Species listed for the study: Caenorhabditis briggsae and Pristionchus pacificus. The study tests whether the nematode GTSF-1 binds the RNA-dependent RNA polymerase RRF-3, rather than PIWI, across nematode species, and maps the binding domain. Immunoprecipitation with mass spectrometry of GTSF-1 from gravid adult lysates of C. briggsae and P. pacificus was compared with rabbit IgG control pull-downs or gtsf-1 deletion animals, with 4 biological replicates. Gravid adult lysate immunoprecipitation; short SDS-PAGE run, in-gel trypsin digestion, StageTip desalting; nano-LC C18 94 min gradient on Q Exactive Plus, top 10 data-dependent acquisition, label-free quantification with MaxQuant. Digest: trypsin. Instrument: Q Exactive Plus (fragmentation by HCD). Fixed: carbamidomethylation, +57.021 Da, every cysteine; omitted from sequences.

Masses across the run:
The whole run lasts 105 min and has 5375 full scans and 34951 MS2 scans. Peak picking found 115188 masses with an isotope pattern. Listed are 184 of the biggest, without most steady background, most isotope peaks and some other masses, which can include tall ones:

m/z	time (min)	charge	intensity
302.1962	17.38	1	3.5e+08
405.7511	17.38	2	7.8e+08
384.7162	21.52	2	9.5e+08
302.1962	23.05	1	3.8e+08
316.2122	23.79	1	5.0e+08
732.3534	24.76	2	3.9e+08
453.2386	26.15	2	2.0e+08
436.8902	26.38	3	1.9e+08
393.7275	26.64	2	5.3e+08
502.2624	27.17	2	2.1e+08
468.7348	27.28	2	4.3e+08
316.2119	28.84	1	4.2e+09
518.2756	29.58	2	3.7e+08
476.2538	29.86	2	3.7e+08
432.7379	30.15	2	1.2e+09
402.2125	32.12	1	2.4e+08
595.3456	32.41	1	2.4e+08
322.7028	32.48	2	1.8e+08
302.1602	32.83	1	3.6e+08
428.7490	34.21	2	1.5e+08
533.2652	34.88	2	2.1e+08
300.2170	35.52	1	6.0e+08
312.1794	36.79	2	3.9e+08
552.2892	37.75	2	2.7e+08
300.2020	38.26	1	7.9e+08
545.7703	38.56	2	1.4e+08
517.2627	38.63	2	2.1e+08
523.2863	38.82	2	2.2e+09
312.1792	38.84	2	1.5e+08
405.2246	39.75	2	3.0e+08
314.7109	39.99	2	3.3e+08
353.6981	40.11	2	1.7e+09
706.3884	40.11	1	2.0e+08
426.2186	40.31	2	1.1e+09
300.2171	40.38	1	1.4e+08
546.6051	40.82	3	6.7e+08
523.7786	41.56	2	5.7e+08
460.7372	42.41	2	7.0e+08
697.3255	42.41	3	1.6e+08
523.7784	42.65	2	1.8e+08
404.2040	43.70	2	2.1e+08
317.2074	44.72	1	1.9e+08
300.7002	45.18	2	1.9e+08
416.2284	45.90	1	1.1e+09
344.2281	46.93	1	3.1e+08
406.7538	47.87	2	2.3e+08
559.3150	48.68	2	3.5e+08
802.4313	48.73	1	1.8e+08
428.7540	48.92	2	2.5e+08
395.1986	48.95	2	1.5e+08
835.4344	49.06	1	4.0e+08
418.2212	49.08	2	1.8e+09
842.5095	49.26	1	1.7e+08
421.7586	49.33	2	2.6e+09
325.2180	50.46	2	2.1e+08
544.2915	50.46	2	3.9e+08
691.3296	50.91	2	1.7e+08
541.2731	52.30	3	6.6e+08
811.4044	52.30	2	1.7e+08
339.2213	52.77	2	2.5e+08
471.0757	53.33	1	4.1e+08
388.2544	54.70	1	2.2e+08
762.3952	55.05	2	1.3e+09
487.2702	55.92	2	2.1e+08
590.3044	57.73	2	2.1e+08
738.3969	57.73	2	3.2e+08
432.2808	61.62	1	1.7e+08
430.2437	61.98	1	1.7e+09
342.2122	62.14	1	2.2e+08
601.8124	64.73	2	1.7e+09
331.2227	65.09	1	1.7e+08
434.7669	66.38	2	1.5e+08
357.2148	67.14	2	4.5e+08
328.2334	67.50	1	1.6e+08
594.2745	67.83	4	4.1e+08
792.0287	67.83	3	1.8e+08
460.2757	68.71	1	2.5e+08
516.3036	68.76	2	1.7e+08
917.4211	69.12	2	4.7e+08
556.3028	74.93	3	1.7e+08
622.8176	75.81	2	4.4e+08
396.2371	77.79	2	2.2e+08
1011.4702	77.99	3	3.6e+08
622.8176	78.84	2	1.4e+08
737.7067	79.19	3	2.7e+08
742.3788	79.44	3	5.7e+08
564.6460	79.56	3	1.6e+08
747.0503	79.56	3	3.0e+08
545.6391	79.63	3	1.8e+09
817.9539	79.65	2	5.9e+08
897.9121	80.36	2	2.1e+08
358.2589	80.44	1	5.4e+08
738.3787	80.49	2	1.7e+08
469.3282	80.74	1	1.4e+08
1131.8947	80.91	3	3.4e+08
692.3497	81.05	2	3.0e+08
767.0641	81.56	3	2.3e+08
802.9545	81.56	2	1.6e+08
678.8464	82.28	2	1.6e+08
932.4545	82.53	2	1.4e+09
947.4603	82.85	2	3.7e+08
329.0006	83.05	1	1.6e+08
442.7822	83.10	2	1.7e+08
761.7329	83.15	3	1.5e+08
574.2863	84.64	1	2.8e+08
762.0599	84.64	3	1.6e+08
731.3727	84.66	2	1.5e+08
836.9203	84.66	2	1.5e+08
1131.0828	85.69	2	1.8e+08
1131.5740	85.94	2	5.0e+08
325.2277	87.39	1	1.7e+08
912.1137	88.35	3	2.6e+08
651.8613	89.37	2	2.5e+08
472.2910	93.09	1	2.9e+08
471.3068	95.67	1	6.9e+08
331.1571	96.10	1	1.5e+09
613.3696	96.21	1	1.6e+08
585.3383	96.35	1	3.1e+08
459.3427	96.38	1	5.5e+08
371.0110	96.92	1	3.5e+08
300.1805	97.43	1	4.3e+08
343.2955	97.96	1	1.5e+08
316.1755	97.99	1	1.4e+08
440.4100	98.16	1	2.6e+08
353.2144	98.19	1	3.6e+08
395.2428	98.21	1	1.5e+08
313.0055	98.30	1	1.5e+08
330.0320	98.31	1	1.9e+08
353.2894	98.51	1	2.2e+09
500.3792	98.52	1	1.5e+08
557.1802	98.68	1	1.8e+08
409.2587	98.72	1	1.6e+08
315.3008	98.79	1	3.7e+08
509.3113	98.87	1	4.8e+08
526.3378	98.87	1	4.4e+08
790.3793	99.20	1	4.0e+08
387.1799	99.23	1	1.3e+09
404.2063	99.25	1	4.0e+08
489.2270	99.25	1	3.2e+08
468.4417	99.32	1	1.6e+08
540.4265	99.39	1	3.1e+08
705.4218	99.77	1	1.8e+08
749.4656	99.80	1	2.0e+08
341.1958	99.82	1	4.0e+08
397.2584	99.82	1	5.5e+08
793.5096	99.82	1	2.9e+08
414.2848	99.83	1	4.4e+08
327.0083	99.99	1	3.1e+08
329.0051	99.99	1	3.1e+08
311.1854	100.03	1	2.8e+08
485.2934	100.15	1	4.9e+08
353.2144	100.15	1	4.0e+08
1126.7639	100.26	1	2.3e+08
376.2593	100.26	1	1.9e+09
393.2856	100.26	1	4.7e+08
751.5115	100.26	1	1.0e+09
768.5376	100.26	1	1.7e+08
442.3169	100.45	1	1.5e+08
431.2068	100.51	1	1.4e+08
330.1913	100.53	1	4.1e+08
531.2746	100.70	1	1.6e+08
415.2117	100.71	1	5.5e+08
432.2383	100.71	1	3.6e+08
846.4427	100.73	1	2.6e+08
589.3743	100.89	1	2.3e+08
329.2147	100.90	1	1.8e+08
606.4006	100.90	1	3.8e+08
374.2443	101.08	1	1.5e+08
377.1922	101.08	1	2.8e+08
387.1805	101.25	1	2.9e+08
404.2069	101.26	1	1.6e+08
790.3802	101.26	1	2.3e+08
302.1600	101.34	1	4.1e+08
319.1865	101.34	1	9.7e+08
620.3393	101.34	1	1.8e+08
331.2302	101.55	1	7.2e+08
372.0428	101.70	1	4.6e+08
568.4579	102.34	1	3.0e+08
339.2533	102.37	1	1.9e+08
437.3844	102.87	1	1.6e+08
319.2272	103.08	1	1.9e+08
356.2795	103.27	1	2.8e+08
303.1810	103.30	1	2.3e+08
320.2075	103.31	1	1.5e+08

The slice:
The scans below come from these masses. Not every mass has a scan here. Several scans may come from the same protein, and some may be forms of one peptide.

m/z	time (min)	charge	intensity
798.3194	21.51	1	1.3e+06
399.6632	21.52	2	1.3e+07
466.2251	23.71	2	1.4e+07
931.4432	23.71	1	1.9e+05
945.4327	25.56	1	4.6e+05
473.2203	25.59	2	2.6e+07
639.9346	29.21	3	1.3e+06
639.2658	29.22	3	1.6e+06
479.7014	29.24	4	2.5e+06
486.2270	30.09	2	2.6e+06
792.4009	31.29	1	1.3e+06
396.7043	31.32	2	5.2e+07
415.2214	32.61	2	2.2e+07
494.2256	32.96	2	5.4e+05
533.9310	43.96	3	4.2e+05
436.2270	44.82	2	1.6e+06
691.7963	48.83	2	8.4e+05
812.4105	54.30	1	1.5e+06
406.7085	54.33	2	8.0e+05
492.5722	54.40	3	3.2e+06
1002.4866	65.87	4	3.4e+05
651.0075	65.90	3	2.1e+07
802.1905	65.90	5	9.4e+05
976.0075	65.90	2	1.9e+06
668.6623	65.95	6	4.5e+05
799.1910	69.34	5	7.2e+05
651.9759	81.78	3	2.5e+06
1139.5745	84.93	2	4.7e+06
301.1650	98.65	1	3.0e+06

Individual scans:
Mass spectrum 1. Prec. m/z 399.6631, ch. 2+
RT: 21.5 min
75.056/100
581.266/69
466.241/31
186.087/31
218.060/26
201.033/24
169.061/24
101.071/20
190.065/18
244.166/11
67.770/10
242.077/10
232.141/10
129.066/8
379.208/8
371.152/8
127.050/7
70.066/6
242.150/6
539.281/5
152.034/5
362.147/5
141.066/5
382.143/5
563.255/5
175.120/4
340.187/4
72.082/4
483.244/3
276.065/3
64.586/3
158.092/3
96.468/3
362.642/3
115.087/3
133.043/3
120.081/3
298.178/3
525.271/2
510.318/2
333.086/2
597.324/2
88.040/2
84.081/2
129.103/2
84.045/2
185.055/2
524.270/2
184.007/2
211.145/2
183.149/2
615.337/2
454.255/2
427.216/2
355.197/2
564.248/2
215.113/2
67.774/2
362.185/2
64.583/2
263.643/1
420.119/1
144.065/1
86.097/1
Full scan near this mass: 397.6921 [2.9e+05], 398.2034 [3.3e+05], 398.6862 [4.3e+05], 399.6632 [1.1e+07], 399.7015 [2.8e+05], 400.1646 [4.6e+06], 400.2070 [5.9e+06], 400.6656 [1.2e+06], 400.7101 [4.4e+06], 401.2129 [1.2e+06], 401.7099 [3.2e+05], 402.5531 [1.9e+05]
Marked peaks:
581.27 → y5
466.24 → y4
218.06 → b2
190.07 → a2
232.14 → y2
379.21 → y3
371.15 → y6++
362.15 → y6-H2O++
563.26 → y5-H2O
175.12 → y1
158.09 → y1-NH3
362.64 → y6-NH3++
133.04 → imm(C(cam))
120.08 → imm(F)
333.09 → b3
88.04 → imm(D)
215.11 → y2-NH3
362.19 → y3-NH3
420.12 → b4
Candidates:
1) GCDSFGR (99%)

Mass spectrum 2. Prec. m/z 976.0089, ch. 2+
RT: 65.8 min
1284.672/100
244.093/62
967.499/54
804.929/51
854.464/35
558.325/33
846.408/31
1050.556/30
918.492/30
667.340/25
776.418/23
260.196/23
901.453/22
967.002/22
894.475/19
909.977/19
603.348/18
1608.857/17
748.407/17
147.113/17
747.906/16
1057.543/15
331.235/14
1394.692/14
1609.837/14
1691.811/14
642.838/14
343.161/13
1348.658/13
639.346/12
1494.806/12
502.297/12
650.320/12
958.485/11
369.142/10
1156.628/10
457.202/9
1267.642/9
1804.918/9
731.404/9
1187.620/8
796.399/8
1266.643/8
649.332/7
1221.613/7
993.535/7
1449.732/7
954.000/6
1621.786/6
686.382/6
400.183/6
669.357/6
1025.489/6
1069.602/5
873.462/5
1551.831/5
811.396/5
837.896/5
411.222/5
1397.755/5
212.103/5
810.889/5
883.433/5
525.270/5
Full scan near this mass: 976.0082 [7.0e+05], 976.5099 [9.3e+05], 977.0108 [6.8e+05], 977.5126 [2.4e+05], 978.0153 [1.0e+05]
Marked peaks:
1284.67 → y12
244.09 → b2
967.50 → parent-NH3++
804.93 → y16++
854.46 → y17++
846.41 → b17++
1050.56 → y10
918.49 → y18++
667.34 → b7
776.42 → y15++
260.20 → y2
901.45 → b9
967.00 → parent-H2O++
894.48 → y8
909.98 → y18-NH3++
603.35 → y6
1608.86 → y16
748.41 → y14++ iso1
147.11 → y1
747.91 → y14++
1057.54 → b11
331.24 → y3
1691.81 → b17
642.84 → y12++
343.16 → b3
1348.66 → b13
639.35 → a7
1494.81 → y14
502.30 → y5
650.32 → b7-NH3
958.49 → b10
457.20 → b5
1267.64 → y12-NH3
1804.92 → b18
731.40 → y7
1187.62 → y11
649.33 → b7-H2O
993.54 → y9
400.18 → b4
873.46 → a9
1551.83 → y15
811.40 → b16++ iso1
837.90 → b17-NH3++
1397.76 → y13
212.10 → int. GGP
810.89 → b16++
883.43 → b9-H2O
Candidates:
1) DQVGGPLPHGVYQTGNALK (99%)

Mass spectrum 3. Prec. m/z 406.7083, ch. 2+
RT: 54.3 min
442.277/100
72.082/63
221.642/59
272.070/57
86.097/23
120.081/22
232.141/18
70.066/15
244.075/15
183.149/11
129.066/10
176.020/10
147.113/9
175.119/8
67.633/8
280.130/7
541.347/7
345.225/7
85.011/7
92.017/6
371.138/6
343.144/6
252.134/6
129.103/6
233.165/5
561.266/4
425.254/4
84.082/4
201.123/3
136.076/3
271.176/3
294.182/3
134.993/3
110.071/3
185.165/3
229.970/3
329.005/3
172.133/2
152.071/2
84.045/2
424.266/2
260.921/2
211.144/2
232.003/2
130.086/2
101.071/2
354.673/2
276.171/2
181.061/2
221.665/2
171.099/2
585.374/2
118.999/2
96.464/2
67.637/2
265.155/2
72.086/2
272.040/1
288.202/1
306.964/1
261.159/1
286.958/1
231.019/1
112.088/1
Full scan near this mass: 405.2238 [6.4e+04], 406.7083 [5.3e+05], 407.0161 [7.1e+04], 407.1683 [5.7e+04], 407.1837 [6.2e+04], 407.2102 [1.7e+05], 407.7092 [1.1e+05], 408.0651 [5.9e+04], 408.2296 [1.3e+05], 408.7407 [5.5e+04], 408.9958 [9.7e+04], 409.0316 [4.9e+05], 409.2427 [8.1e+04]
Marked peaks:
442.28 → y4
72.08 → imm(V)
221.64 → y4++
272.07 → b2
86.10 → imm(L/I)
232.14 → y2
70.07 → imm(P)
244.08 → a2
183.15 → int. PI-CO
175.12 → y1
541.35 → y5
345.23 → y3
371.14 → b3
343.14 → a3
425.25 → y4-NH3
271.18 → y5++
84.05 → a1
424.27 → y4-H2O
211.14 → int. PI
101.07 → imm(Q)
112.09 → imm(R-NH3)
Candidates:
1) [-17.0265]-QCVPIGR (98%)

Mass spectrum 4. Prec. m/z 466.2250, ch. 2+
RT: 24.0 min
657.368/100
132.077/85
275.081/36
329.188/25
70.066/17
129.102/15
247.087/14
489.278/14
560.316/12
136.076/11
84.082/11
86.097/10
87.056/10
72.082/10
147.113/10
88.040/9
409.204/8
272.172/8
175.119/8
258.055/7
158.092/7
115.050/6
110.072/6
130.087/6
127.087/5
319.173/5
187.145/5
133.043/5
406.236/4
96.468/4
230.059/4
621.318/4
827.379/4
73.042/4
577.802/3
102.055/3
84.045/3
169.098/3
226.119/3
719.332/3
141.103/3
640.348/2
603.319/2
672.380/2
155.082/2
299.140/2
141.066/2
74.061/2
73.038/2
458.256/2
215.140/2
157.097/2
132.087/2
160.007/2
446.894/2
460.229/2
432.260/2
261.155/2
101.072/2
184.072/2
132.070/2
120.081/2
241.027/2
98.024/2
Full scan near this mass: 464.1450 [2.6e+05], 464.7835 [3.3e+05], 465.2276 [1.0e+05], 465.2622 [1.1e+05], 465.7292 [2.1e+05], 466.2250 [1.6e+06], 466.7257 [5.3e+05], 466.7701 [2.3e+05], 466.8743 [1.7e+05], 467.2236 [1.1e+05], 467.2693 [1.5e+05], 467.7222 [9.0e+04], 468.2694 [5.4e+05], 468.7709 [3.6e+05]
Marked peaks:
657.37 → y7
275.08 → b2
329.19 → y7++
70.07 → imm(P)
247.09 → a2
489.28 → y5
560.32 → y6
86.10 → imm(L/I)
87.06 → a1
409.20 → y8++
175.12 → y1
258.06 → b2-NH3
158.09 → y1-NH3
319.17 → y3
133.04 → imm(C(cam))
169.10 → int. PA
226.12 → int. PAG
141.10 → int. PA-CO
640.35 → y7-NH3
432.26 → y4
Candidates:
1) NCPAGLSGR (99%)

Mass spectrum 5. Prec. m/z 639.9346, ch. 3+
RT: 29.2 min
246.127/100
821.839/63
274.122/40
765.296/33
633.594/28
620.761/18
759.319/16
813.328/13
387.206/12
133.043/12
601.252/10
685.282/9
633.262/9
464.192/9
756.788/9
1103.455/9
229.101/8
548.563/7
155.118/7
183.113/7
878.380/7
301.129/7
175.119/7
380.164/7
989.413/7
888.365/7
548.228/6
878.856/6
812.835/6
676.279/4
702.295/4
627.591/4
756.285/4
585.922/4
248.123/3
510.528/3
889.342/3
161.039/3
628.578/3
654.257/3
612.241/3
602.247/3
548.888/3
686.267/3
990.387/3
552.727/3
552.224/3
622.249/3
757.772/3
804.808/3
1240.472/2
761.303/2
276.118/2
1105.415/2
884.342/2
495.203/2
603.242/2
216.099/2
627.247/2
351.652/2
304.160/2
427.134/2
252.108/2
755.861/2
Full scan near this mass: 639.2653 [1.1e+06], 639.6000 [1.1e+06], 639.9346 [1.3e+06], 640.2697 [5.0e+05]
Marked peaks:
246.13 → a2
821.84 → y13++
274.12 → b2
765.30 → y12++
633.59 → parent-NH3+++
620.76 → y10++
759.32 → y6
387.21 → b3
133.04 → a1
601.25 → y4
685.28 → y11++
633.26 → parent-H2O+++
464.19 → y3
756.79 → y12-NH3++
1103.46 → y9
548.56 → y13+++ iso1
878.38 → y14++
301.13 → y4++
175.12 → y1
380.16 → y6++
989.41 → y8
888.37 → y7
548.23 → y13+++
812.84 → y13-H2O++
676.28 → b5
702.30 → y5
756.29 → y12-H2O++
585.92 → y14+++
612.24 → y10-NH3++
552.73 → y9++ iso1
552.22 → y9++
495.20 → y8++
216.10 → int. NT
351.65 → y5++
304.16 → y2
252.11 → int. HN
Candidates:
1) CLLCEHNTEGTHCER selected as M+2 (99%)

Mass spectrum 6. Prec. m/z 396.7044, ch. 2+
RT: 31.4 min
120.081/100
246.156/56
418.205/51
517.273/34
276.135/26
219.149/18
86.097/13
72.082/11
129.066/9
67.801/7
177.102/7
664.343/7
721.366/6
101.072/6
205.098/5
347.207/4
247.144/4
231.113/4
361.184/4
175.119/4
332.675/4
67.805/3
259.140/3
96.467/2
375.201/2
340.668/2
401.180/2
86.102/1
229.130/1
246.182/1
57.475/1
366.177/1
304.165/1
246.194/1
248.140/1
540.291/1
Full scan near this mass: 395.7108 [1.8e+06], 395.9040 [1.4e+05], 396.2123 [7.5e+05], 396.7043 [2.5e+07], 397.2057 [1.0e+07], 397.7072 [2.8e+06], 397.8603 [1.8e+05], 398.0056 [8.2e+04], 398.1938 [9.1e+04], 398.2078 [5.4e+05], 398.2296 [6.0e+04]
Marked peaks:
120.08 → imm(F)
246.16 → y2
418.21 → y4
517.27 → y5
276.14 → b3
219.15 → int. FV-CO
72.08 → imm(V)
129.07 → b2
177.10 → int. GF-CO
664.34 → y6
721.37 → y7
101.07 → a2
205.10 → int. GF
347.21 → a4
247.14 → int. FV
361.18 → y3
175.12 → y1
332.68 → y6++
259.14 → y5++
375.20 → b4
401.18 → y4-NH3
229.13 → y2-NH3
304.17 → int. GFV
248.14 → a3
Candidates:
1) AGFVGDAR (99%)

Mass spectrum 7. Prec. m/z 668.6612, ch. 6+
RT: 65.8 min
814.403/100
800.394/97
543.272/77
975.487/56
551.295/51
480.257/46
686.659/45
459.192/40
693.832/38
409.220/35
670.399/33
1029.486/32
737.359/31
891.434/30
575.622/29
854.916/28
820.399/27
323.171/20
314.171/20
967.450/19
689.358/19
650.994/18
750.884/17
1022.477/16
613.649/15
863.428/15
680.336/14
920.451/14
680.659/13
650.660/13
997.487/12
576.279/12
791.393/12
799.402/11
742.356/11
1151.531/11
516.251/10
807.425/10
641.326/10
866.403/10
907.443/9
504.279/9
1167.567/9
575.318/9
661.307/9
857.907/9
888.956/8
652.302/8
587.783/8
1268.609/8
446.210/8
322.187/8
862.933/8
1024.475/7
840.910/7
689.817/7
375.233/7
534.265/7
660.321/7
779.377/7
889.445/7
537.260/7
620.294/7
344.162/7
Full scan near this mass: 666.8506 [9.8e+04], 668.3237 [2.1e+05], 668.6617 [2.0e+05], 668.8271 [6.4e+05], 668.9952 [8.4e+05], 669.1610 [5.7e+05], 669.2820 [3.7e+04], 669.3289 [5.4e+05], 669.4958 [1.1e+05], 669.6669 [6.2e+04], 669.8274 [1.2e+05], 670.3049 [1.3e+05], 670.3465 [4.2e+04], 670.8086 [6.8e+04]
Marked peaks:
814.40 → b14++
800.39 → y15++
543.27 → b14+++
975.49 → b17++
551.30 → y5
480.26 → y4
686.66 → y19+++
459.19 → int. PM[+15.9949]VD
409.22 → y3
1029.49 → y19++
737.36 → y7
575.62 → b15+++
323.17 → int. PPQ
967.45 → y9
650.99 → b17+++ iso1
863.43 → b15++ iso1
680.34 → y6
650.66 → b17+++
997.49 → y19-CH4SO++
791.39 → y15-H2O++
866.40 → y8
907.44 → y17++
1167.57 → y11
857.91 → y16++
1268.61 → y12
322.19 → y2
862.93 → b15++
534.27 → y5-NH3
344.16 → int. PM[+15.9949]V
Candidates:
1) IQFVERPEEHPHGAPPQPM[+15.9949]VDPPHTTVTEGEAASFR (90%)

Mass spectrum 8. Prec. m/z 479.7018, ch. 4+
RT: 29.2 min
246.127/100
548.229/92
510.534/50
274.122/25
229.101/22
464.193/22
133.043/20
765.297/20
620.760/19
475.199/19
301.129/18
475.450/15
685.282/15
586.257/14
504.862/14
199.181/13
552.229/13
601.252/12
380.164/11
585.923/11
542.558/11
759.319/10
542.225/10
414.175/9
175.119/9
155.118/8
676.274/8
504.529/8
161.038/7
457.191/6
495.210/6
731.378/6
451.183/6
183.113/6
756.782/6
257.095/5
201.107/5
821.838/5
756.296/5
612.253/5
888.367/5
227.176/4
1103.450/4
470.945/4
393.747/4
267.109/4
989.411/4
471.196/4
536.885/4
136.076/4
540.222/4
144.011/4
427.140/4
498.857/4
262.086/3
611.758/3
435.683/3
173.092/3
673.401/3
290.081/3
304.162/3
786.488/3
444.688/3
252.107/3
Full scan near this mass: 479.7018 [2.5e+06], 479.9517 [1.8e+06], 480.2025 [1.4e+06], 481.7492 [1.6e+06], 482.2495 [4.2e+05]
Marked peaks:
246.13 → a2
548.23 → y13+++
510.53 → y12+++
274.12 → b2
464.19 → y3
133.04 → a1
765.30 → y12++
620.76 → y10++
475.20 → parent-H2O++++
301.13 → y4++
475.45 → parent-NH3++++
685.28 → y11++
586.26 → y14+++ iso1
199.18 → int. LL-CO
552.23 → y9++
601.25 → y4
380.16 → y6++
585.92 → y14+++
759.32 → y6
414.18 → y10+++
175.12 → y1
676.27 → b5
457.19 → y11+++
495.21 → y8++
756.78 → y12-NH3++
821.84 → y13++
756.30 → y12-H2O++
612.25 → y10-NH3++
888.37 → y7
227.18 → int. LL
1103.45 → y9
267.11 → int. EH
989.41 → y8
540.22 → int. LCEH
427.14 → int. CEH
262.09 → int. CE-CO
611.76 → y10-H2O++
435.68 → y7-H2O++
290.08 → int. CE
304.16 → y2
444.69 → y7++
252.11 → int. HN
Candidates:
1) CLLCEHNTEGTHCER (99%)

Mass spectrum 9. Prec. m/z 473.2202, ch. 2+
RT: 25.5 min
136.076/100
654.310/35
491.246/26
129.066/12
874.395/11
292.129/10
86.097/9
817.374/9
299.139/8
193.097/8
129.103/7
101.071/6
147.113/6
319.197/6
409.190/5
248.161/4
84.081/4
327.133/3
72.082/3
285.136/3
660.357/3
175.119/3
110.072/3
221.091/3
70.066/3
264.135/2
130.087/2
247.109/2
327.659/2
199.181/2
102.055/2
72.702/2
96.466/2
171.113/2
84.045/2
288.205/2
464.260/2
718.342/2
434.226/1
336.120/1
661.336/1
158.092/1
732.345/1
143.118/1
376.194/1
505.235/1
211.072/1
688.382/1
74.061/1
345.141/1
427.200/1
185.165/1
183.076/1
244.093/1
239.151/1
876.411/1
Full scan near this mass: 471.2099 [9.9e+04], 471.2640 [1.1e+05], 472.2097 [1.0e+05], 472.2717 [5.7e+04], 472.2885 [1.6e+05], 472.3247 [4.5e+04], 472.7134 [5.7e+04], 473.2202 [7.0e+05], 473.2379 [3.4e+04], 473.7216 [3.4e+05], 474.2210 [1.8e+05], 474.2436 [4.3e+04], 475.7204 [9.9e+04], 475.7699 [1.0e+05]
Marked peaks:
136.08 → imm(Y)
654.31 → y6
491.25 → y5
129.07 → b2
874.40 → y8
292.13 → b3
817.37 → y7
299.14 → int. YY-CO
193.10 → int. GY-CO
129.10 → y1-H2O
101.07 → a2
147.11 → y1
319.20 → y3
409.19 → y7++
248.16 → y2
84.08 → imm(K-NH3)
327.13 → int. YY
221.09 → int. GY
264.14 → a3
130.09 → y1-NH3
327.66 → y6++
434.23 → y4
336.12 → int. YGD
74.06 → imm(T)
345.14 → int. GDAT
244.09 → int. GDA
Candidates:
1) AGYYGDATK (99%)

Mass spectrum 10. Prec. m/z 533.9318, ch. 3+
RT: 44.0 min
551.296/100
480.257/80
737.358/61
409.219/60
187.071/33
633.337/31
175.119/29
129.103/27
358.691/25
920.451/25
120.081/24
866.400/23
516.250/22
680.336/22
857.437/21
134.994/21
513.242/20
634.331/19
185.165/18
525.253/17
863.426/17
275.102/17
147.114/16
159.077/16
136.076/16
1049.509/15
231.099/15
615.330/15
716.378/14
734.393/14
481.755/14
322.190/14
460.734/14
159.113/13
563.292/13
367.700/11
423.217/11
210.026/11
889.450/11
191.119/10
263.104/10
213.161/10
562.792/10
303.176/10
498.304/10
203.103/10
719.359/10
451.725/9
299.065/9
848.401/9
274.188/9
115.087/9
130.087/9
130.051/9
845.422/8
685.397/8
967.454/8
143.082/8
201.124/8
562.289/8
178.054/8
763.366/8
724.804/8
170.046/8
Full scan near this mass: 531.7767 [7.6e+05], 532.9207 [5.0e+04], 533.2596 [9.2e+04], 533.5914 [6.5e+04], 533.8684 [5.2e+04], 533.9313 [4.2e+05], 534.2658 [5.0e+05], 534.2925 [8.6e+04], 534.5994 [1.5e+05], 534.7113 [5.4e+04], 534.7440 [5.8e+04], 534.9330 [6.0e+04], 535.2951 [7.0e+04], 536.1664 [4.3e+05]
Relative to scan 7, this peptide measures about 2407.15 Da lighter. Recurring here: scan 7's y2, y3, y4, y5, y6, y7, y8 and y9.
Marked peaks:
551.30 → y5
480.26 → y4
737.36 → y7
409.22 → y3
187.07 → int. EG
633.34 → b6
175.12 → y1
358.69 → b7-H2O++
920.45 → b9
120.08 → imm(F)
866.40 → y8
516.25 → b5-H2O
680.34 → y6
525.25 → b10++
863.43 → b8
159.08 → int. AS
1049.51 → b10
231.10 → int. TE
615.33 → b6-H2O
716.38 → b7-H2O
734.39 → b7
322.19 → y2
460.73 → b9++
367.70 → b7++
423.22 → b8-H2O++
203.10 → int. TT
719.36 → y7-H2O
451.73 → b9-H2O++
848.40 → y8-H2O
115.09 → int. AA-CO
845.42 → b8-H2O
967.45 → y9
143.08 → int. AA
201.12 → int. TV
Candidates:
1) PPHTTVTEGEAASFR (99%)

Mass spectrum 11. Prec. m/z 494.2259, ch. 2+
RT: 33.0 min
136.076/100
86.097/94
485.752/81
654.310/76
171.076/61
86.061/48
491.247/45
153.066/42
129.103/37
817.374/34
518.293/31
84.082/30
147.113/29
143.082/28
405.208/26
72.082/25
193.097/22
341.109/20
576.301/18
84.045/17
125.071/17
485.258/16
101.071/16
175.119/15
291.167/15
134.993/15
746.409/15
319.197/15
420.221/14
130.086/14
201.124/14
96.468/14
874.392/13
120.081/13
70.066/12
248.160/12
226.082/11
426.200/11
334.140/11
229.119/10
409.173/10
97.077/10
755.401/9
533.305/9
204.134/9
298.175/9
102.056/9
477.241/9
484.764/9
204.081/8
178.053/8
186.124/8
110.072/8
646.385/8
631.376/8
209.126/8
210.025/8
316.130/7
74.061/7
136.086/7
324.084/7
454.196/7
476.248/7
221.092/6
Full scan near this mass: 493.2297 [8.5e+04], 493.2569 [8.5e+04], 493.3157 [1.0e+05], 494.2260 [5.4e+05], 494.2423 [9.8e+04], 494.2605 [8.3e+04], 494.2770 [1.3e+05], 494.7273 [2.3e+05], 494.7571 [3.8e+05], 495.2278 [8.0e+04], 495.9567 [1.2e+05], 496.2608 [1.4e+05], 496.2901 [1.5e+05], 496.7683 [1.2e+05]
Against scan 9, this peptide measures about 42.01 Da heavier. Recurring here: that scan's y1, y2, y3, y5, y6, y7 and y8. Shifted by that mass: scan 9's b2 to 171.08, b3 to 334.14.
Marked peaks:
136.08 → imm(Y)
654.31 → y6
171.08 → b2
86.06 → a1
491.25 → y5
153.07 → b2-H2O
129.10 → y1-H2O
817.37 → y7
84.08 → imm(K-NH3)
147.11 → y1
143.08 → a2
193.10 → int. GY-CO
319.20 → y3
130.09 → y1-NH3
874.39 → y8
248.16 → y2
334.14 → b3
316.13 → b3-H2O
74.06 → imm(T)
221.09 → int. GY
Candidates:
1) [+42.0106]-AGYYGDATK (85%)

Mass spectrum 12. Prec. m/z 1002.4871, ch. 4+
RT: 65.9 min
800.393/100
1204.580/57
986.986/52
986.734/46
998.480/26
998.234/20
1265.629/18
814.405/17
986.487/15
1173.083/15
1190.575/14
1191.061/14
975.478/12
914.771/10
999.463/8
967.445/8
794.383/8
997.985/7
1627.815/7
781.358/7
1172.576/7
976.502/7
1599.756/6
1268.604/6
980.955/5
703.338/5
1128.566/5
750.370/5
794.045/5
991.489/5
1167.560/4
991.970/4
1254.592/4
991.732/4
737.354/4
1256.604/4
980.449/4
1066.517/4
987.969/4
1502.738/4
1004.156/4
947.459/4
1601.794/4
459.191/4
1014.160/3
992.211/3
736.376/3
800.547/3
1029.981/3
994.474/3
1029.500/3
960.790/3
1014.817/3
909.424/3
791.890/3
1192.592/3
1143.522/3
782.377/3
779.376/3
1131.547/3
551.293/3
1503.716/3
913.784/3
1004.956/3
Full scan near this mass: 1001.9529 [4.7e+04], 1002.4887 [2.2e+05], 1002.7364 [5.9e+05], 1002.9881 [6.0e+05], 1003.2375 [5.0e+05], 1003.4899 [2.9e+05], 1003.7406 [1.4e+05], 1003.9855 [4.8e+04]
Same neutral mass as scan 7, in a different charge state and at about the same time. The peaks in common include that scan's b14++, b17++, y5, y7, y9, y11, y12 and y15++.
Marked peaks:
800.39 → y15++
1204.58 → b21++
986.99 → parent-CH4SO++++ iso2
986.73 → parent-CH4SO++++ iso1
998.48 → parent-NH3++++ iso1
998.23 → parent-NH3++++
1265.63 → b10
814.41 → b14++
986.49 → parent-CH4SO++++
1190.58 → y22++
975.48 → b17++
914.77 → y26+++
967.45 → y9
794.38 → y22+++ iso1
997.99 → parent-H2O++++
1627.82 → b14
1599.76 → y15
1268.60 → y12
980.96 → y18++
703.34 → y13++
1128.57 → b9
750.37 → b12++
794.05 → y22+++
1167.56 → y11
1254.59 → y24++
737.35 → y7
1066.52 → y10
1502.74 → y14
947.46 → b25+++
459.19 → int. PM[+15.9949]VD
1014.16 → b27+++
791.89 → y15-NH3++
551.29 → y5
913.78 → b24+++
Candidates:
1) IQFVERPEEHPHGAPPQPM[+15.9949]VDPPHTTVTEGEAASFR (90%)

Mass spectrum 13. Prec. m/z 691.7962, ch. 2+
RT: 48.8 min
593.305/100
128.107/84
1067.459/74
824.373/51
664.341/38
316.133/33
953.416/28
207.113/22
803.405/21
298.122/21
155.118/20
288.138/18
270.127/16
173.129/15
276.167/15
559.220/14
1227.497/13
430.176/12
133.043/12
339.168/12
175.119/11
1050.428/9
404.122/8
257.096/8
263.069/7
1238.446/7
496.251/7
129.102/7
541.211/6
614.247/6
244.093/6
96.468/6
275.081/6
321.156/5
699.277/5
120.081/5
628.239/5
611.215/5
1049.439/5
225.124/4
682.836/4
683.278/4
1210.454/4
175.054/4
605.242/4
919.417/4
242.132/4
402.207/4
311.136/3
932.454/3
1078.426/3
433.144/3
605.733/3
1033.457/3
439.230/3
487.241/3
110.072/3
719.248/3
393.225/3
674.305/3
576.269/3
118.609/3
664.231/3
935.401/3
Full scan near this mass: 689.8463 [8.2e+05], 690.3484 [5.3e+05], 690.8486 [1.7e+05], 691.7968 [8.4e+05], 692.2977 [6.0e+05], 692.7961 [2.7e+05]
Marked peaks:
593.31 → y5
128.11 → a1
1067.46 → y9
824.37 → y7
664.34 → y6
316.13 → b2
953.42 → y8
298.12 → b2-H2O
288.14 → a2
276.17 → y2
559.22 → b4
1227.50 → y10
430.18 → b3
133.04 → imm(C(cam))
175.12 → y1
1050.43 → y9-NH3
404.12 → int. CNE
496.25 → y4
541.21 → b4-H2O
614.25 → y10++
244.09 → int. NE
275.08 → int. CN
1049.44 → y9-H2O
683.28 → parent-NH3++
1210.45 → y10-NH3
605.24 → y10-H2O++
605.73 → y10-NH3++
439.23 → y3
719.25 → b5
935.40 → y8-H2O
Candidates:
1) [+42.0106]-LCNECAPGYTR (85%)

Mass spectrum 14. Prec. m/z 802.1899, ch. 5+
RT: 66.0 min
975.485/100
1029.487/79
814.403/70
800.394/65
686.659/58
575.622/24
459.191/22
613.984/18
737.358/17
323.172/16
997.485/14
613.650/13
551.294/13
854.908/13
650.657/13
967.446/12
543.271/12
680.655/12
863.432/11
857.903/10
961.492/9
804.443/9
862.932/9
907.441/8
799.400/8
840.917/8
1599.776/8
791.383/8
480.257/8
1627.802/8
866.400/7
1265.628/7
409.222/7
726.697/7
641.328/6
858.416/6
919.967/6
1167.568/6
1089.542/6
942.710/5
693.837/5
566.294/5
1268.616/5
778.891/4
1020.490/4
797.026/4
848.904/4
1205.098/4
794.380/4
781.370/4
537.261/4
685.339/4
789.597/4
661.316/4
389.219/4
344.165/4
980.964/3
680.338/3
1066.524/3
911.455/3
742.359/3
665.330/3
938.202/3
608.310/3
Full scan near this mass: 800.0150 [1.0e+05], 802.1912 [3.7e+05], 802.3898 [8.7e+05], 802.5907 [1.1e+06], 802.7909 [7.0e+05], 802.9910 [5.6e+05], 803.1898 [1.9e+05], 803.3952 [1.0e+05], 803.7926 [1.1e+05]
Same neutral mass as scan 12, at another charge and at about the same time. Recurring here: scan 12's y7, y9, y10, y11, y12, y15, y15++ and y18++.
Marked peaks:
975.49 → b17++
1029.49 → y19++
814.40 → b14++
800.39 → y15++
686.66 → y19+++
575.62 → b15+++
459.19 → int. PM[+15.9949]VD
737.36 → y7
323.17 → int. PPQ
997.49 → y19-CH4SO++
551.29 → y5
650.66 → b17+++
967.45 → y9
543.27 → b14+++
863.43 → b15++ iso1
857.90 → y16++
862.93 → b15++
907.44 → y17++
1599.78 → y15
791.38 → y15-H2O++
480.26 → y4
1627.80 → b14
866.40 → y8
1265.63 → b10
409.22 → y3
1167.57 → y11
1268.62 → y12
778.89 → b13++
848.90 → y16-H2O++
389.22 → b3
344.17 → int. PM[+15.9949]V
980.96 → y18++
680.34 → y6
1066.52 → y10
911.46 → b16++
Candidates:
1) IQFVERPEEHPHGAPPQPM[+15.9949]VDPPHTTVTEGEAASFR (99%)

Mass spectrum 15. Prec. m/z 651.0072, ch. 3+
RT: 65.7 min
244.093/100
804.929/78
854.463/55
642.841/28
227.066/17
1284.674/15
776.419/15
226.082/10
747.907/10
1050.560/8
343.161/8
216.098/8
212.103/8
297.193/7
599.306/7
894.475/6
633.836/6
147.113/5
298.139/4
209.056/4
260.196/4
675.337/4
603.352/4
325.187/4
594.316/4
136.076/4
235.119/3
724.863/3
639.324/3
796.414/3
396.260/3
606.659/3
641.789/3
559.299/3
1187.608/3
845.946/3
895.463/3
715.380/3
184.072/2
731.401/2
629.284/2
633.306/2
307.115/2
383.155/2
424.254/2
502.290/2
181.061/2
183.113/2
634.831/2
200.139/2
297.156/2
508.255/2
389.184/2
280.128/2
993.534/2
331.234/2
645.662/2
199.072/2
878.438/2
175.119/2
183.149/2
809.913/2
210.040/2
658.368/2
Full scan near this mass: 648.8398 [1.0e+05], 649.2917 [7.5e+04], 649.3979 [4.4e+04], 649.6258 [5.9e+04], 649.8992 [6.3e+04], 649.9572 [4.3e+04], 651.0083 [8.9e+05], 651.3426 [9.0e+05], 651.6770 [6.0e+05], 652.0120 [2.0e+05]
The same neutral mass as scan 2, in a different charge state and at about the same time. The peaks in common include that scan's y10, y11, y12, y12++, y14++, y15++, y16++ and y17++.
Marked peaks:
244.09 → b2
804.93 → y16++
854.46 → y17++
642.84 → y12++
227.07 → b2-NH3
1284.67 → y12
776.42 → y15++
226.08 → b2-H2O
747.91 → y14++
1050.56 → y10
343.16 → b3
216.10 → a2
212.10 → int. GGP
894.48 → y8
633.84 → y12-H2O++
147.11 → y1
260.20 → y2
603.35 → y6
325.19 → int. GGPL
594.32 → y11++
136.08 → imm(Y)
235.12 → int. PH
796.41 → y16-NH3++
1187.61 → y11
845.95 → y17-NH3++
731.40 → y7
383.16 → b4-NH3
993.53 → y9
331.23 → y3
Candidates:
1) DQVGGPLPHGVYQTGNALK (99%)

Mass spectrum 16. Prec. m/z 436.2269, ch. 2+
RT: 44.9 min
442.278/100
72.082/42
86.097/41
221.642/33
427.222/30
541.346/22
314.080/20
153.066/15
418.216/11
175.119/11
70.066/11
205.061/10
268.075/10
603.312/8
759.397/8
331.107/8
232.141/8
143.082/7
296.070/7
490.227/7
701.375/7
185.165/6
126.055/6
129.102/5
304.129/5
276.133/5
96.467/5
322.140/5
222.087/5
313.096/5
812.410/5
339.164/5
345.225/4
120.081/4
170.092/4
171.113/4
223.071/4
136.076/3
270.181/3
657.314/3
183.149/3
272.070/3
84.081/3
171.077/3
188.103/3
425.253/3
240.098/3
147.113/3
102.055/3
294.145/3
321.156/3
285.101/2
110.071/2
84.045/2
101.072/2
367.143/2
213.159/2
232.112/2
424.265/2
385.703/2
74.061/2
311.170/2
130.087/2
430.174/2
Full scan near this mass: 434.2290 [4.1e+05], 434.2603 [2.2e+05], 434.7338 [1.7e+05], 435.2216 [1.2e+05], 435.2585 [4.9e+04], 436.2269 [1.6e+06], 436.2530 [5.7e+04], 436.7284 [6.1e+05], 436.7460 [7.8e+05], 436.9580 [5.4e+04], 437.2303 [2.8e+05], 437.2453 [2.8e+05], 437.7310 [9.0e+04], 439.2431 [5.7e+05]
Against scan 3, this peptide measures about 59.04 Da heavier. Shared peaks include scan 3's y1, y2, y3, y4, y4++ and y5. Shifted by that mass: that scan's b2 to 331.11, b3 to 430.17.
Marked peaks:
442.28 → y4
72.08 → imm(V)
86.10 → imm(L/I)
221.64 → y4++
427.22 → parent-H2O++
541.35 → y5
314.08 → b2-NH3
175.12 → y1
70.07 → imm(P)
331.11 → b2
232.14 → y2
143.08 → a1
701.38 → y6
313.10 → b2-H2O
345.23 → y3
171.11 → int. IG
171.08 → b1
425.25 → y4-NH3
84.05 → imm(Q-NH3)
101.07 → imm(Q)
424.27 → y4-H2O
430.17 → b3
Candidates:
1) [+42.0106]-QCVPIGR (90%)

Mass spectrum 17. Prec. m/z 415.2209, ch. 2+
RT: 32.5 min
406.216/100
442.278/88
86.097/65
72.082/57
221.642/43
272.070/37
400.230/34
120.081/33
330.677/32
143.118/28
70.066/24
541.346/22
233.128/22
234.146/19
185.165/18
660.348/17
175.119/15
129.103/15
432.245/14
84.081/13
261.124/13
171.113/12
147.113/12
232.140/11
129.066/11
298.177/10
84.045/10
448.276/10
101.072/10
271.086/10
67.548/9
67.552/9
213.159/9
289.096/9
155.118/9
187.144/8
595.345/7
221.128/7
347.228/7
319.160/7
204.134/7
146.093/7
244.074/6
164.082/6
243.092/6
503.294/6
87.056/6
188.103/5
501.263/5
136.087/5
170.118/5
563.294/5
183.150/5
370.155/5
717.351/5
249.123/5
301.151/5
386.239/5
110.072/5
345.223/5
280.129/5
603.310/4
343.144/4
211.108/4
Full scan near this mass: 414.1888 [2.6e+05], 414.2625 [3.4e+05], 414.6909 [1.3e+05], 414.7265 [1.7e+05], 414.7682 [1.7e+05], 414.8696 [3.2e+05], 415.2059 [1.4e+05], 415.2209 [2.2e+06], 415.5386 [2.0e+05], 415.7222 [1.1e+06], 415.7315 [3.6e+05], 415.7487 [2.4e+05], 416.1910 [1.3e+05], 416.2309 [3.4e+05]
Compared with scan 3, this peptide measures about 17.03 Da heavier. Shared peaks include that scan's y1, y2, y3, y4, y4++ and y5. Shifted by that mass: scan 3's b2 to 289.10.
Marked peaks:
406.22 → parent-H2O++
442.28 → y4
86.10 → imm(L/I)
72.08 → imm(V)
221.64 → y4++
272.07 → b2-NH3
143.12 → int. IG-CO
70.07 → imm(P)
541.35 → y5
175.12 → y1
171.11 → int. IG
232.14 → y2
84.05 → imm(Q-NH3)
101.07 → a1
271.09 → b2-H2O
289.10 → b2
370.16 → b3-H2O
345.22 → y3
Candidates:
1) QCVPIGR (99%)

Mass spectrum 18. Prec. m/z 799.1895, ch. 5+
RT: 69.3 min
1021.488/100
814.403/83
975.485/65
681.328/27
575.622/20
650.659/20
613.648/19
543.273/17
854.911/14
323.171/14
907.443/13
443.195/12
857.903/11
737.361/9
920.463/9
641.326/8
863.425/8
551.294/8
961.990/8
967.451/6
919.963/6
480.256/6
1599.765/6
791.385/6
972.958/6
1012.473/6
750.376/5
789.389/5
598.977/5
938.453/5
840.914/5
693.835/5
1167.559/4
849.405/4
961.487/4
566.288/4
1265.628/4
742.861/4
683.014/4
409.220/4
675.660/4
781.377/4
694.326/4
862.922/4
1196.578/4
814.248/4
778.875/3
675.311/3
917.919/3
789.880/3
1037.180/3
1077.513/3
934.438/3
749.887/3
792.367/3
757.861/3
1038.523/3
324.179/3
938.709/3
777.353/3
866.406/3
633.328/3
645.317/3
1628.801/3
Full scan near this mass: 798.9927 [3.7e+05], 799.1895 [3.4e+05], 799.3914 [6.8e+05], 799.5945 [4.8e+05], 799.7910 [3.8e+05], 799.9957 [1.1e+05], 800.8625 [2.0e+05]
Marked peaks:
1021.49 → y19++
814.40 → b14++
975.49 → b17++
681.33 → y19+++
575.62 → b15+++
650.66 → b17+++
543.27 → b14+++
323.17 → int. PPQ
907.44 → y17++
443.20 → int. PMVD
857.90 → y16++
737.36 → y7
863.43 → b15++ iso1
551.29 → y5
967.45 → y9
480.26 → y4
1599.77 → y15
791.39 → y15-H2O++
972.96 → y18++
1012.47 → y19-H2O++
750.38 → b12++
1167.56 → y11
849.41 → y16-NH3++
1265.63 → b10
742.86 → y14-H2O++
683.01 → b18+++
409.22 → y3
694.33 → y13-H2O++
862.92 → b15++
1196.58 → b21++
778.88 → b13++
866.41 → y8
633.33 → b10++
Candidates:
1) IQFVERPEEHPHGAPPQPMVDPPHTTVTEGEAASFR selected as M+1 (90%)

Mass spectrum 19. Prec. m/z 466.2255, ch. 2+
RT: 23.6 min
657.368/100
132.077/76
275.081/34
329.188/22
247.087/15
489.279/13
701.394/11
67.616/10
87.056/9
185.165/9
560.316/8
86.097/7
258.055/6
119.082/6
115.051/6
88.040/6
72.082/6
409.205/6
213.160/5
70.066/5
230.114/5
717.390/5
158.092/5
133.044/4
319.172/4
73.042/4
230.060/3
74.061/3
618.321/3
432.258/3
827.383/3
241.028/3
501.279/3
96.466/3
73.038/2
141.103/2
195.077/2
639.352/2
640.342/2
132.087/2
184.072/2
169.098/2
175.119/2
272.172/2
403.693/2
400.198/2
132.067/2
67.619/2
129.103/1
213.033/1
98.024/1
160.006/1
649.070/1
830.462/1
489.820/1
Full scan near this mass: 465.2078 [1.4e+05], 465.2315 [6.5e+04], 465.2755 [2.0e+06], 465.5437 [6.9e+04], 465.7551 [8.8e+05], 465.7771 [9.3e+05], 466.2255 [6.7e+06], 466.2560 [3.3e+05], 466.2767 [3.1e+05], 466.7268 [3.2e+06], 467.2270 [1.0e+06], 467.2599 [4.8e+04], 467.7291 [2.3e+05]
Same precursor as scan 4 and at about the same time. The peaks in common include that scan's y1, y3, y4, y5, y6, y7, y7++ and y8++.
Marked peaks:
657.37 → y7
275.08 → b2
329.19 → y7++
247.09 → a2
489.28 → y5
87.06 → a1
560.32 → y6
86.10 → imm(L/I)
258.06 → b2-NH3
409.21 → y8++
70.07 → imm(P)
158.09 → y1-NH3
133.04 → imm(C(cam))
319.17 → y3
432.26 → y4
141.10 → int. PA-CO
639.35 → y7-H2O
640.34 → y7-NH3
169.10 → int. PA
175.12 → y1
400.20 → y8-H2O++
Candidates:
1) NCPAGLSGR (99%)

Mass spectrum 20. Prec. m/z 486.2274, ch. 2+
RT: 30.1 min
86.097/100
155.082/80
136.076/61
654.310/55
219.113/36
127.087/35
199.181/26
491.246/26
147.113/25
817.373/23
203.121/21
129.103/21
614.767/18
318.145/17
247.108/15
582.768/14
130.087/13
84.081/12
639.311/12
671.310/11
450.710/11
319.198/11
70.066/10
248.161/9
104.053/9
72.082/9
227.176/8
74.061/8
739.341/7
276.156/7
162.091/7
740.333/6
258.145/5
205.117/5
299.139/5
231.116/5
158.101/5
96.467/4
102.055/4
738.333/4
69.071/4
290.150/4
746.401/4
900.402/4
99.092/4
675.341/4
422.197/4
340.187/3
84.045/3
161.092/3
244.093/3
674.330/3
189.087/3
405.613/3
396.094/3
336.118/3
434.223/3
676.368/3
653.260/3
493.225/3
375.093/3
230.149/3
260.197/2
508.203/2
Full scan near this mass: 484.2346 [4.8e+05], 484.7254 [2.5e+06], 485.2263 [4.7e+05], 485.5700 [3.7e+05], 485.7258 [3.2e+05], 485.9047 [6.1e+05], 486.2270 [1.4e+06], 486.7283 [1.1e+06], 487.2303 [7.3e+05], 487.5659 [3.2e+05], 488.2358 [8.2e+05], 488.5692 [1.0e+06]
Marked peaks: none
Candidates: no peptide assigned

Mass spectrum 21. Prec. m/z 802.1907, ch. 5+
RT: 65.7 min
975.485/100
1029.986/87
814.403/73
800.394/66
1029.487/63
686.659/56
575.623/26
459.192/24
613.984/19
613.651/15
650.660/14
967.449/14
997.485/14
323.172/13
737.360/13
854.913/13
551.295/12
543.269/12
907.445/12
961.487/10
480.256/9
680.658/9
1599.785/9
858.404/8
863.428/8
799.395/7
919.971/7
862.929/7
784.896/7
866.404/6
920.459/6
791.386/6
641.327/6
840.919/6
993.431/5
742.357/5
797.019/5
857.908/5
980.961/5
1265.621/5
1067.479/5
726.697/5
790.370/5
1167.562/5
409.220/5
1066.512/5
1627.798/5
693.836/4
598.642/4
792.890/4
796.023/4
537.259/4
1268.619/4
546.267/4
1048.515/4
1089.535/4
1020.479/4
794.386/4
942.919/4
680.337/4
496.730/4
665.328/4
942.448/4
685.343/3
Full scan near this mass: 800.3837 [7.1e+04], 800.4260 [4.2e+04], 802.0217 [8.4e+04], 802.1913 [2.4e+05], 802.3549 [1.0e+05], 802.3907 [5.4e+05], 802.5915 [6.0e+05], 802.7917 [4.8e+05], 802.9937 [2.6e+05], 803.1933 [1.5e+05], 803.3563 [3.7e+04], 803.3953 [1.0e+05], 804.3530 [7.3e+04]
Same neutral mass as scan 12, at another charge and at about the same time. Shared peaks include that scan's y7, y9, y10, y11, y12, y15, y15++ and y18++.
Marked peaks:
975.49 → b17++
1029.99 → y19++ iso1
814.40 → b14++
800.39 → y15++
1029.49 → y19++
686.66 → y19+++
575.62 → b15+++
459.19 → int. PM[+15.9949]VD
650.66 → b17+++
967.45 → y9
997.49 → y19-CH4SO++
323.17 → int. PPQ
737.36 → y7
551.30 → y5
543.27 → b14+++
907.45 → y17++
480.26 → y4
1599.79 → y15
858.40 → y16++ iso1
863.43 → b15++ iso1
862.93 → b15++
866.40 → y8
791.39 → y15-H2O++
857.91 → y16++
980.96 → y18++
1265.62 → b10
1167.56 → y11
409.22 → y3
1066.51 → y10
1627.80 → b14
1268.62 → y12
1048.52 → y10-H2O
1020.48 → y19-H2O++
680.34 → y6
Candidates:
1) IQFVERPEEHPHGAPPQPM[+15.9949]VDPPHTTVTEGEAASFR (99%)

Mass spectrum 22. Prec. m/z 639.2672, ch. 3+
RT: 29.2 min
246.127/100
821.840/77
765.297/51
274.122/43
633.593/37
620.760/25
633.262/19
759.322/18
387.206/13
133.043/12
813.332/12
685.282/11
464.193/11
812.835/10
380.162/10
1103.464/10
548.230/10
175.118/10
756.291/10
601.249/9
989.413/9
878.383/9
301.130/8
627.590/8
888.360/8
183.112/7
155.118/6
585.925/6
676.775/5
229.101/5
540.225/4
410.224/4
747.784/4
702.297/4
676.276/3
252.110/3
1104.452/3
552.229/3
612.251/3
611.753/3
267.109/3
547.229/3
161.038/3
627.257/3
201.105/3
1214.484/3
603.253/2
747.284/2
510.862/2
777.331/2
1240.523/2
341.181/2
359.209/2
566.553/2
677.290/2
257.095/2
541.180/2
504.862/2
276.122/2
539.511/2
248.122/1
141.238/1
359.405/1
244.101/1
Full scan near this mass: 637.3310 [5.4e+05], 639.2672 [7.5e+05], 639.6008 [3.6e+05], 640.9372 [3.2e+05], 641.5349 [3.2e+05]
Same neutral mass as scan 8, in a different charge state and at about the same time. Recurring here: scan 8's y9, y9++, y10++, y11++, y12++, y13++, y13+++ and y14+++.
Marked peaks:
246.13 → a2
821.84 → y13++
765.30 → y12++
274.12 → b2
633.59 → parent-NH3+++
620.76 → y10++
633.26 → parent-H2O+++
759.32 → y6
387.21 → b3
133.04 → a1
813.33 → b6
685.28 → y11++
464.19 → y3
812.84 → y13-H2O++
380.16 → y6++
1103.46 → y9
548.23 → y13+++
175.12 → y1
756.29 → y12-H2O++
601.25 → y4
989.41 → y8
878.38 → y14++
301.13 → y4++
888.36 → y7
585.93 → y14+++
676.78 → y11-NH3++
540.23 → int. LCEH
702.30 → y5
676.28 → b5
252.11 → int. HN
552.23 → y9++
612.25 → y10-NH3++
611.75 → y10-H2O++
267.11 → int. EH
547.23 → b4
1214.48 → b10
1240.52 → y10
359.21 → a3
541.18 → int. CEHN
Candidates:
1) CLLCEHNTEGTHCER (99%)

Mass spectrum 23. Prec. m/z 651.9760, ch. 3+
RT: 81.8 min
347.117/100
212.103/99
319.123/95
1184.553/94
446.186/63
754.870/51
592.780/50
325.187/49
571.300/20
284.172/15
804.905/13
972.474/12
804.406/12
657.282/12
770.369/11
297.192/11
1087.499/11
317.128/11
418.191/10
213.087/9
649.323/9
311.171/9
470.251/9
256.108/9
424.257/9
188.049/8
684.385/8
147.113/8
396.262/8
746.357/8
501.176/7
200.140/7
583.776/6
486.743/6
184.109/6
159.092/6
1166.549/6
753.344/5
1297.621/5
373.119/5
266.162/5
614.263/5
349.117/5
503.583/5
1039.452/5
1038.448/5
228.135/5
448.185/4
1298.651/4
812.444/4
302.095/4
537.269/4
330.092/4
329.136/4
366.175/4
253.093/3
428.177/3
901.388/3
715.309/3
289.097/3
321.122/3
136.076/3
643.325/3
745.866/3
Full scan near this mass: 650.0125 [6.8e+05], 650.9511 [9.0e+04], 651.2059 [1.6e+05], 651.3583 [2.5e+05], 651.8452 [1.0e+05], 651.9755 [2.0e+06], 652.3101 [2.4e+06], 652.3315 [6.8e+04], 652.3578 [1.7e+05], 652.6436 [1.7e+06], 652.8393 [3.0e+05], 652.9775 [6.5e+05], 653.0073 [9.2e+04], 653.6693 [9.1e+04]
Marked peaks:
347.12 → b2
212.10 → int. PN
319.12 → a2
1184.55 → y9
446.19 → b3
754.87 → y12++
592.78 → y9++
325.19 → int. PNI
571.30 → y4
284.17 → y2
804.91 → y13++ iso1
972.47 → y7
804.41 → y13++
657.28 → b5
770.37 → b6
1087.50 → y8
418.19 → a3
213.09 → int. PD
649.32 → y10++
311.17 → int. VPN
470.25 → y3
424.26 → int. VPNI
684.39 → y5
147.11 → y1
746.36 → y12-NH3++
501.18 → int. PDCQ
200.14 → int. NI-CO
583.78 → y9-H2O++
486.74 → y7++
184.11 → int. PN-CO
159.09 → imm(W)
1166.55 → y9-H2O
753.34 → b6-NH3
373.12 → int. PDC
266.16 → y2-H2O
614.26 → int. PDCQI
503.58 → y12+++
228.14 → int. NI
812.44 → y6
537.27 → int. PNIPD
428.18 → b3-H2O
715.31 → int. PDCQIT
289.10 → int. CQ
745.87 → y12-H2O++
Candidates:
1) CWVPNIPDCQITWHK (99%)

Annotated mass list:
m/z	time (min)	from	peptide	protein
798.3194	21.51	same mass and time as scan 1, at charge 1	GCDSFGR	Basement membrane-specific heparan sulfate proteoglycan core protein (A0A8R1YA67)
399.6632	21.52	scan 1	GCDSFGR	Basement membrane-specific heparan sulfate proteoglycan core protein (A0A8R1YA67)
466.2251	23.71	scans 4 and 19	NCPAGLSGR	Basement membrane-specific heparan sulfate proteoglycan core protein (A0A8R1YA67)
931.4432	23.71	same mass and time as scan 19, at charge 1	NCPAGLSGR	Basement membrane-specific heparan sulfate proteoglycan core protein (A0A8R1YA67)
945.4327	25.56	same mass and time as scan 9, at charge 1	AGYYGDATK	Basement membrane-specific heparan sulfate proteoglycan core protein (A0A8R1YA67)
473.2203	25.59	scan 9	AGYYGDATK	Basement membrane-specific heparan sulfate proteoglycan core protein (A0A8R1YA67)
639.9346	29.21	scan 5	CLLCEHNTEGTHCER selected as M+2	Basement membrane-specific heparan sulfate proteoglycan core protein (A0A8R1YA67)
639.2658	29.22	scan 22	CLLCEHNTEGTHCER	Basement membrane-specific heparan sulfate proteoglycan core protein (A0A8R1YA67)
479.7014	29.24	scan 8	CLLCEHNTEGTHCER	Basement membrane-specific heparan sulfate proteoglycan core protein (A0A8R1YA67)
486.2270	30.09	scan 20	not assigned	-
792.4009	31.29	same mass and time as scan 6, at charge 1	AGFVGDAR	Basement membrane-specific heparan sulfate proteoglycan core protein (A0A8R1YA67)
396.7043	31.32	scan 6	AGFVGDAR	Basement membrane-specific heparan sulfate proteoglycan core protein (A0A8R1YA67)
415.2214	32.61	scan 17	QCVPIGR	Basement membrane-specific heparan sulfate proteoglycan core protein (A0A8R1YA67)
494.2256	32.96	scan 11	[+42.0106]-AGYYGDATK	Basement membrane-specific heparan sulfate proteoglycan core protein (A0A8R1YA67)
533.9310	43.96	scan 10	PPHTTVTEGEAASFR	Basement membrane-specific heparan sulfate proteoglycan core protein (A0A8R1YA67)
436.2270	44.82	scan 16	[+42.0106]-QCVPIGR	Basement membrane-specific heparan sulfate proteoglycan core protein (A0A8R1YA67)
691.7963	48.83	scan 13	[+42.0106]-LCNECAPGYTR	Basement membrane-specific heparan sulfate proteoglycan core protein (A0A8R1YA67)
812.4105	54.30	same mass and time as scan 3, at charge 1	[-17.0265]-QCVPIGR	Basement membrane-specific heparan sulfate proteoglycan core protein (A0A8R1YA67)
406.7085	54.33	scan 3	[-17.0265]-QCVPIGR	Basement membrane-specific heparan sulfate proteoglycan core protein (A0A8R1YA67)
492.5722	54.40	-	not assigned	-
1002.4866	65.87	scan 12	IQFVERPEEHPHGAPPQPM[+15.9949]VDPPHTTVTEGEAASFR	Basement membrane-specific heparan sulfate proteoglycan core protein (A0A8R1YA67)
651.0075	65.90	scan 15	DQVGGPLPHGVYQTGNALK	Basement membrane-specific heparan sulfate proteoglycan core protein (A0A8R1YA67)
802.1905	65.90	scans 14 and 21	IQFVERPEEHPHGAPPQPM[+15.9949]VDPPHTTVTEGEAASFR	Basement membrane-specific heparan sulfate proteoglycan core protein (A0A8R1YA67)
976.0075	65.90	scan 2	DQVGGPLPHGVYQTGNALK	Basement membrane-specific heparan sulfate proteoglycan core protein (A0A8R1YA67)
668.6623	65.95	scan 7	IQFVERPEEHPHGAPPQPM[+15.9949]VDPPHTTVTEGEAASFR	Basement membrane-specific heparan sulfate proteoglycan core protein (A0A8R1YA67)
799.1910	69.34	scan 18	IQFVERPEEHPHGAPPQPMVDPPHTTVTEGEAASFR selected as M+1	Basement membrane-specific heparan sulfate proteoglycan core protein (A0A8R1YA67)
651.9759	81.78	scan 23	CWVPNIPDCQITWHK	Basement membrane-specific heparan sulfate proteoglycan core protein (A0A8R1YA67)
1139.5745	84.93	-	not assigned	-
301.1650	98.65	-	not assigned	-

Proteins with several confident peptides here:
- Scans 1, 2, 3, 4, 5, 6, 7, 8, 9, 10, 11, 12, 13, 14, 15, 16, 17, 18, 19, 21, 22 and 23: 11 peptides of Basement membrane-specific heparan sulfate proteoglycan core protein (WBGene00099475, A0A8R1YA67, Pristionchus pacificus). These scans cover residues 1905-1912, 1937-1958, 1961-1969, 1998-2017, 2024-2030 and 2036-2105 of its 4748 residues.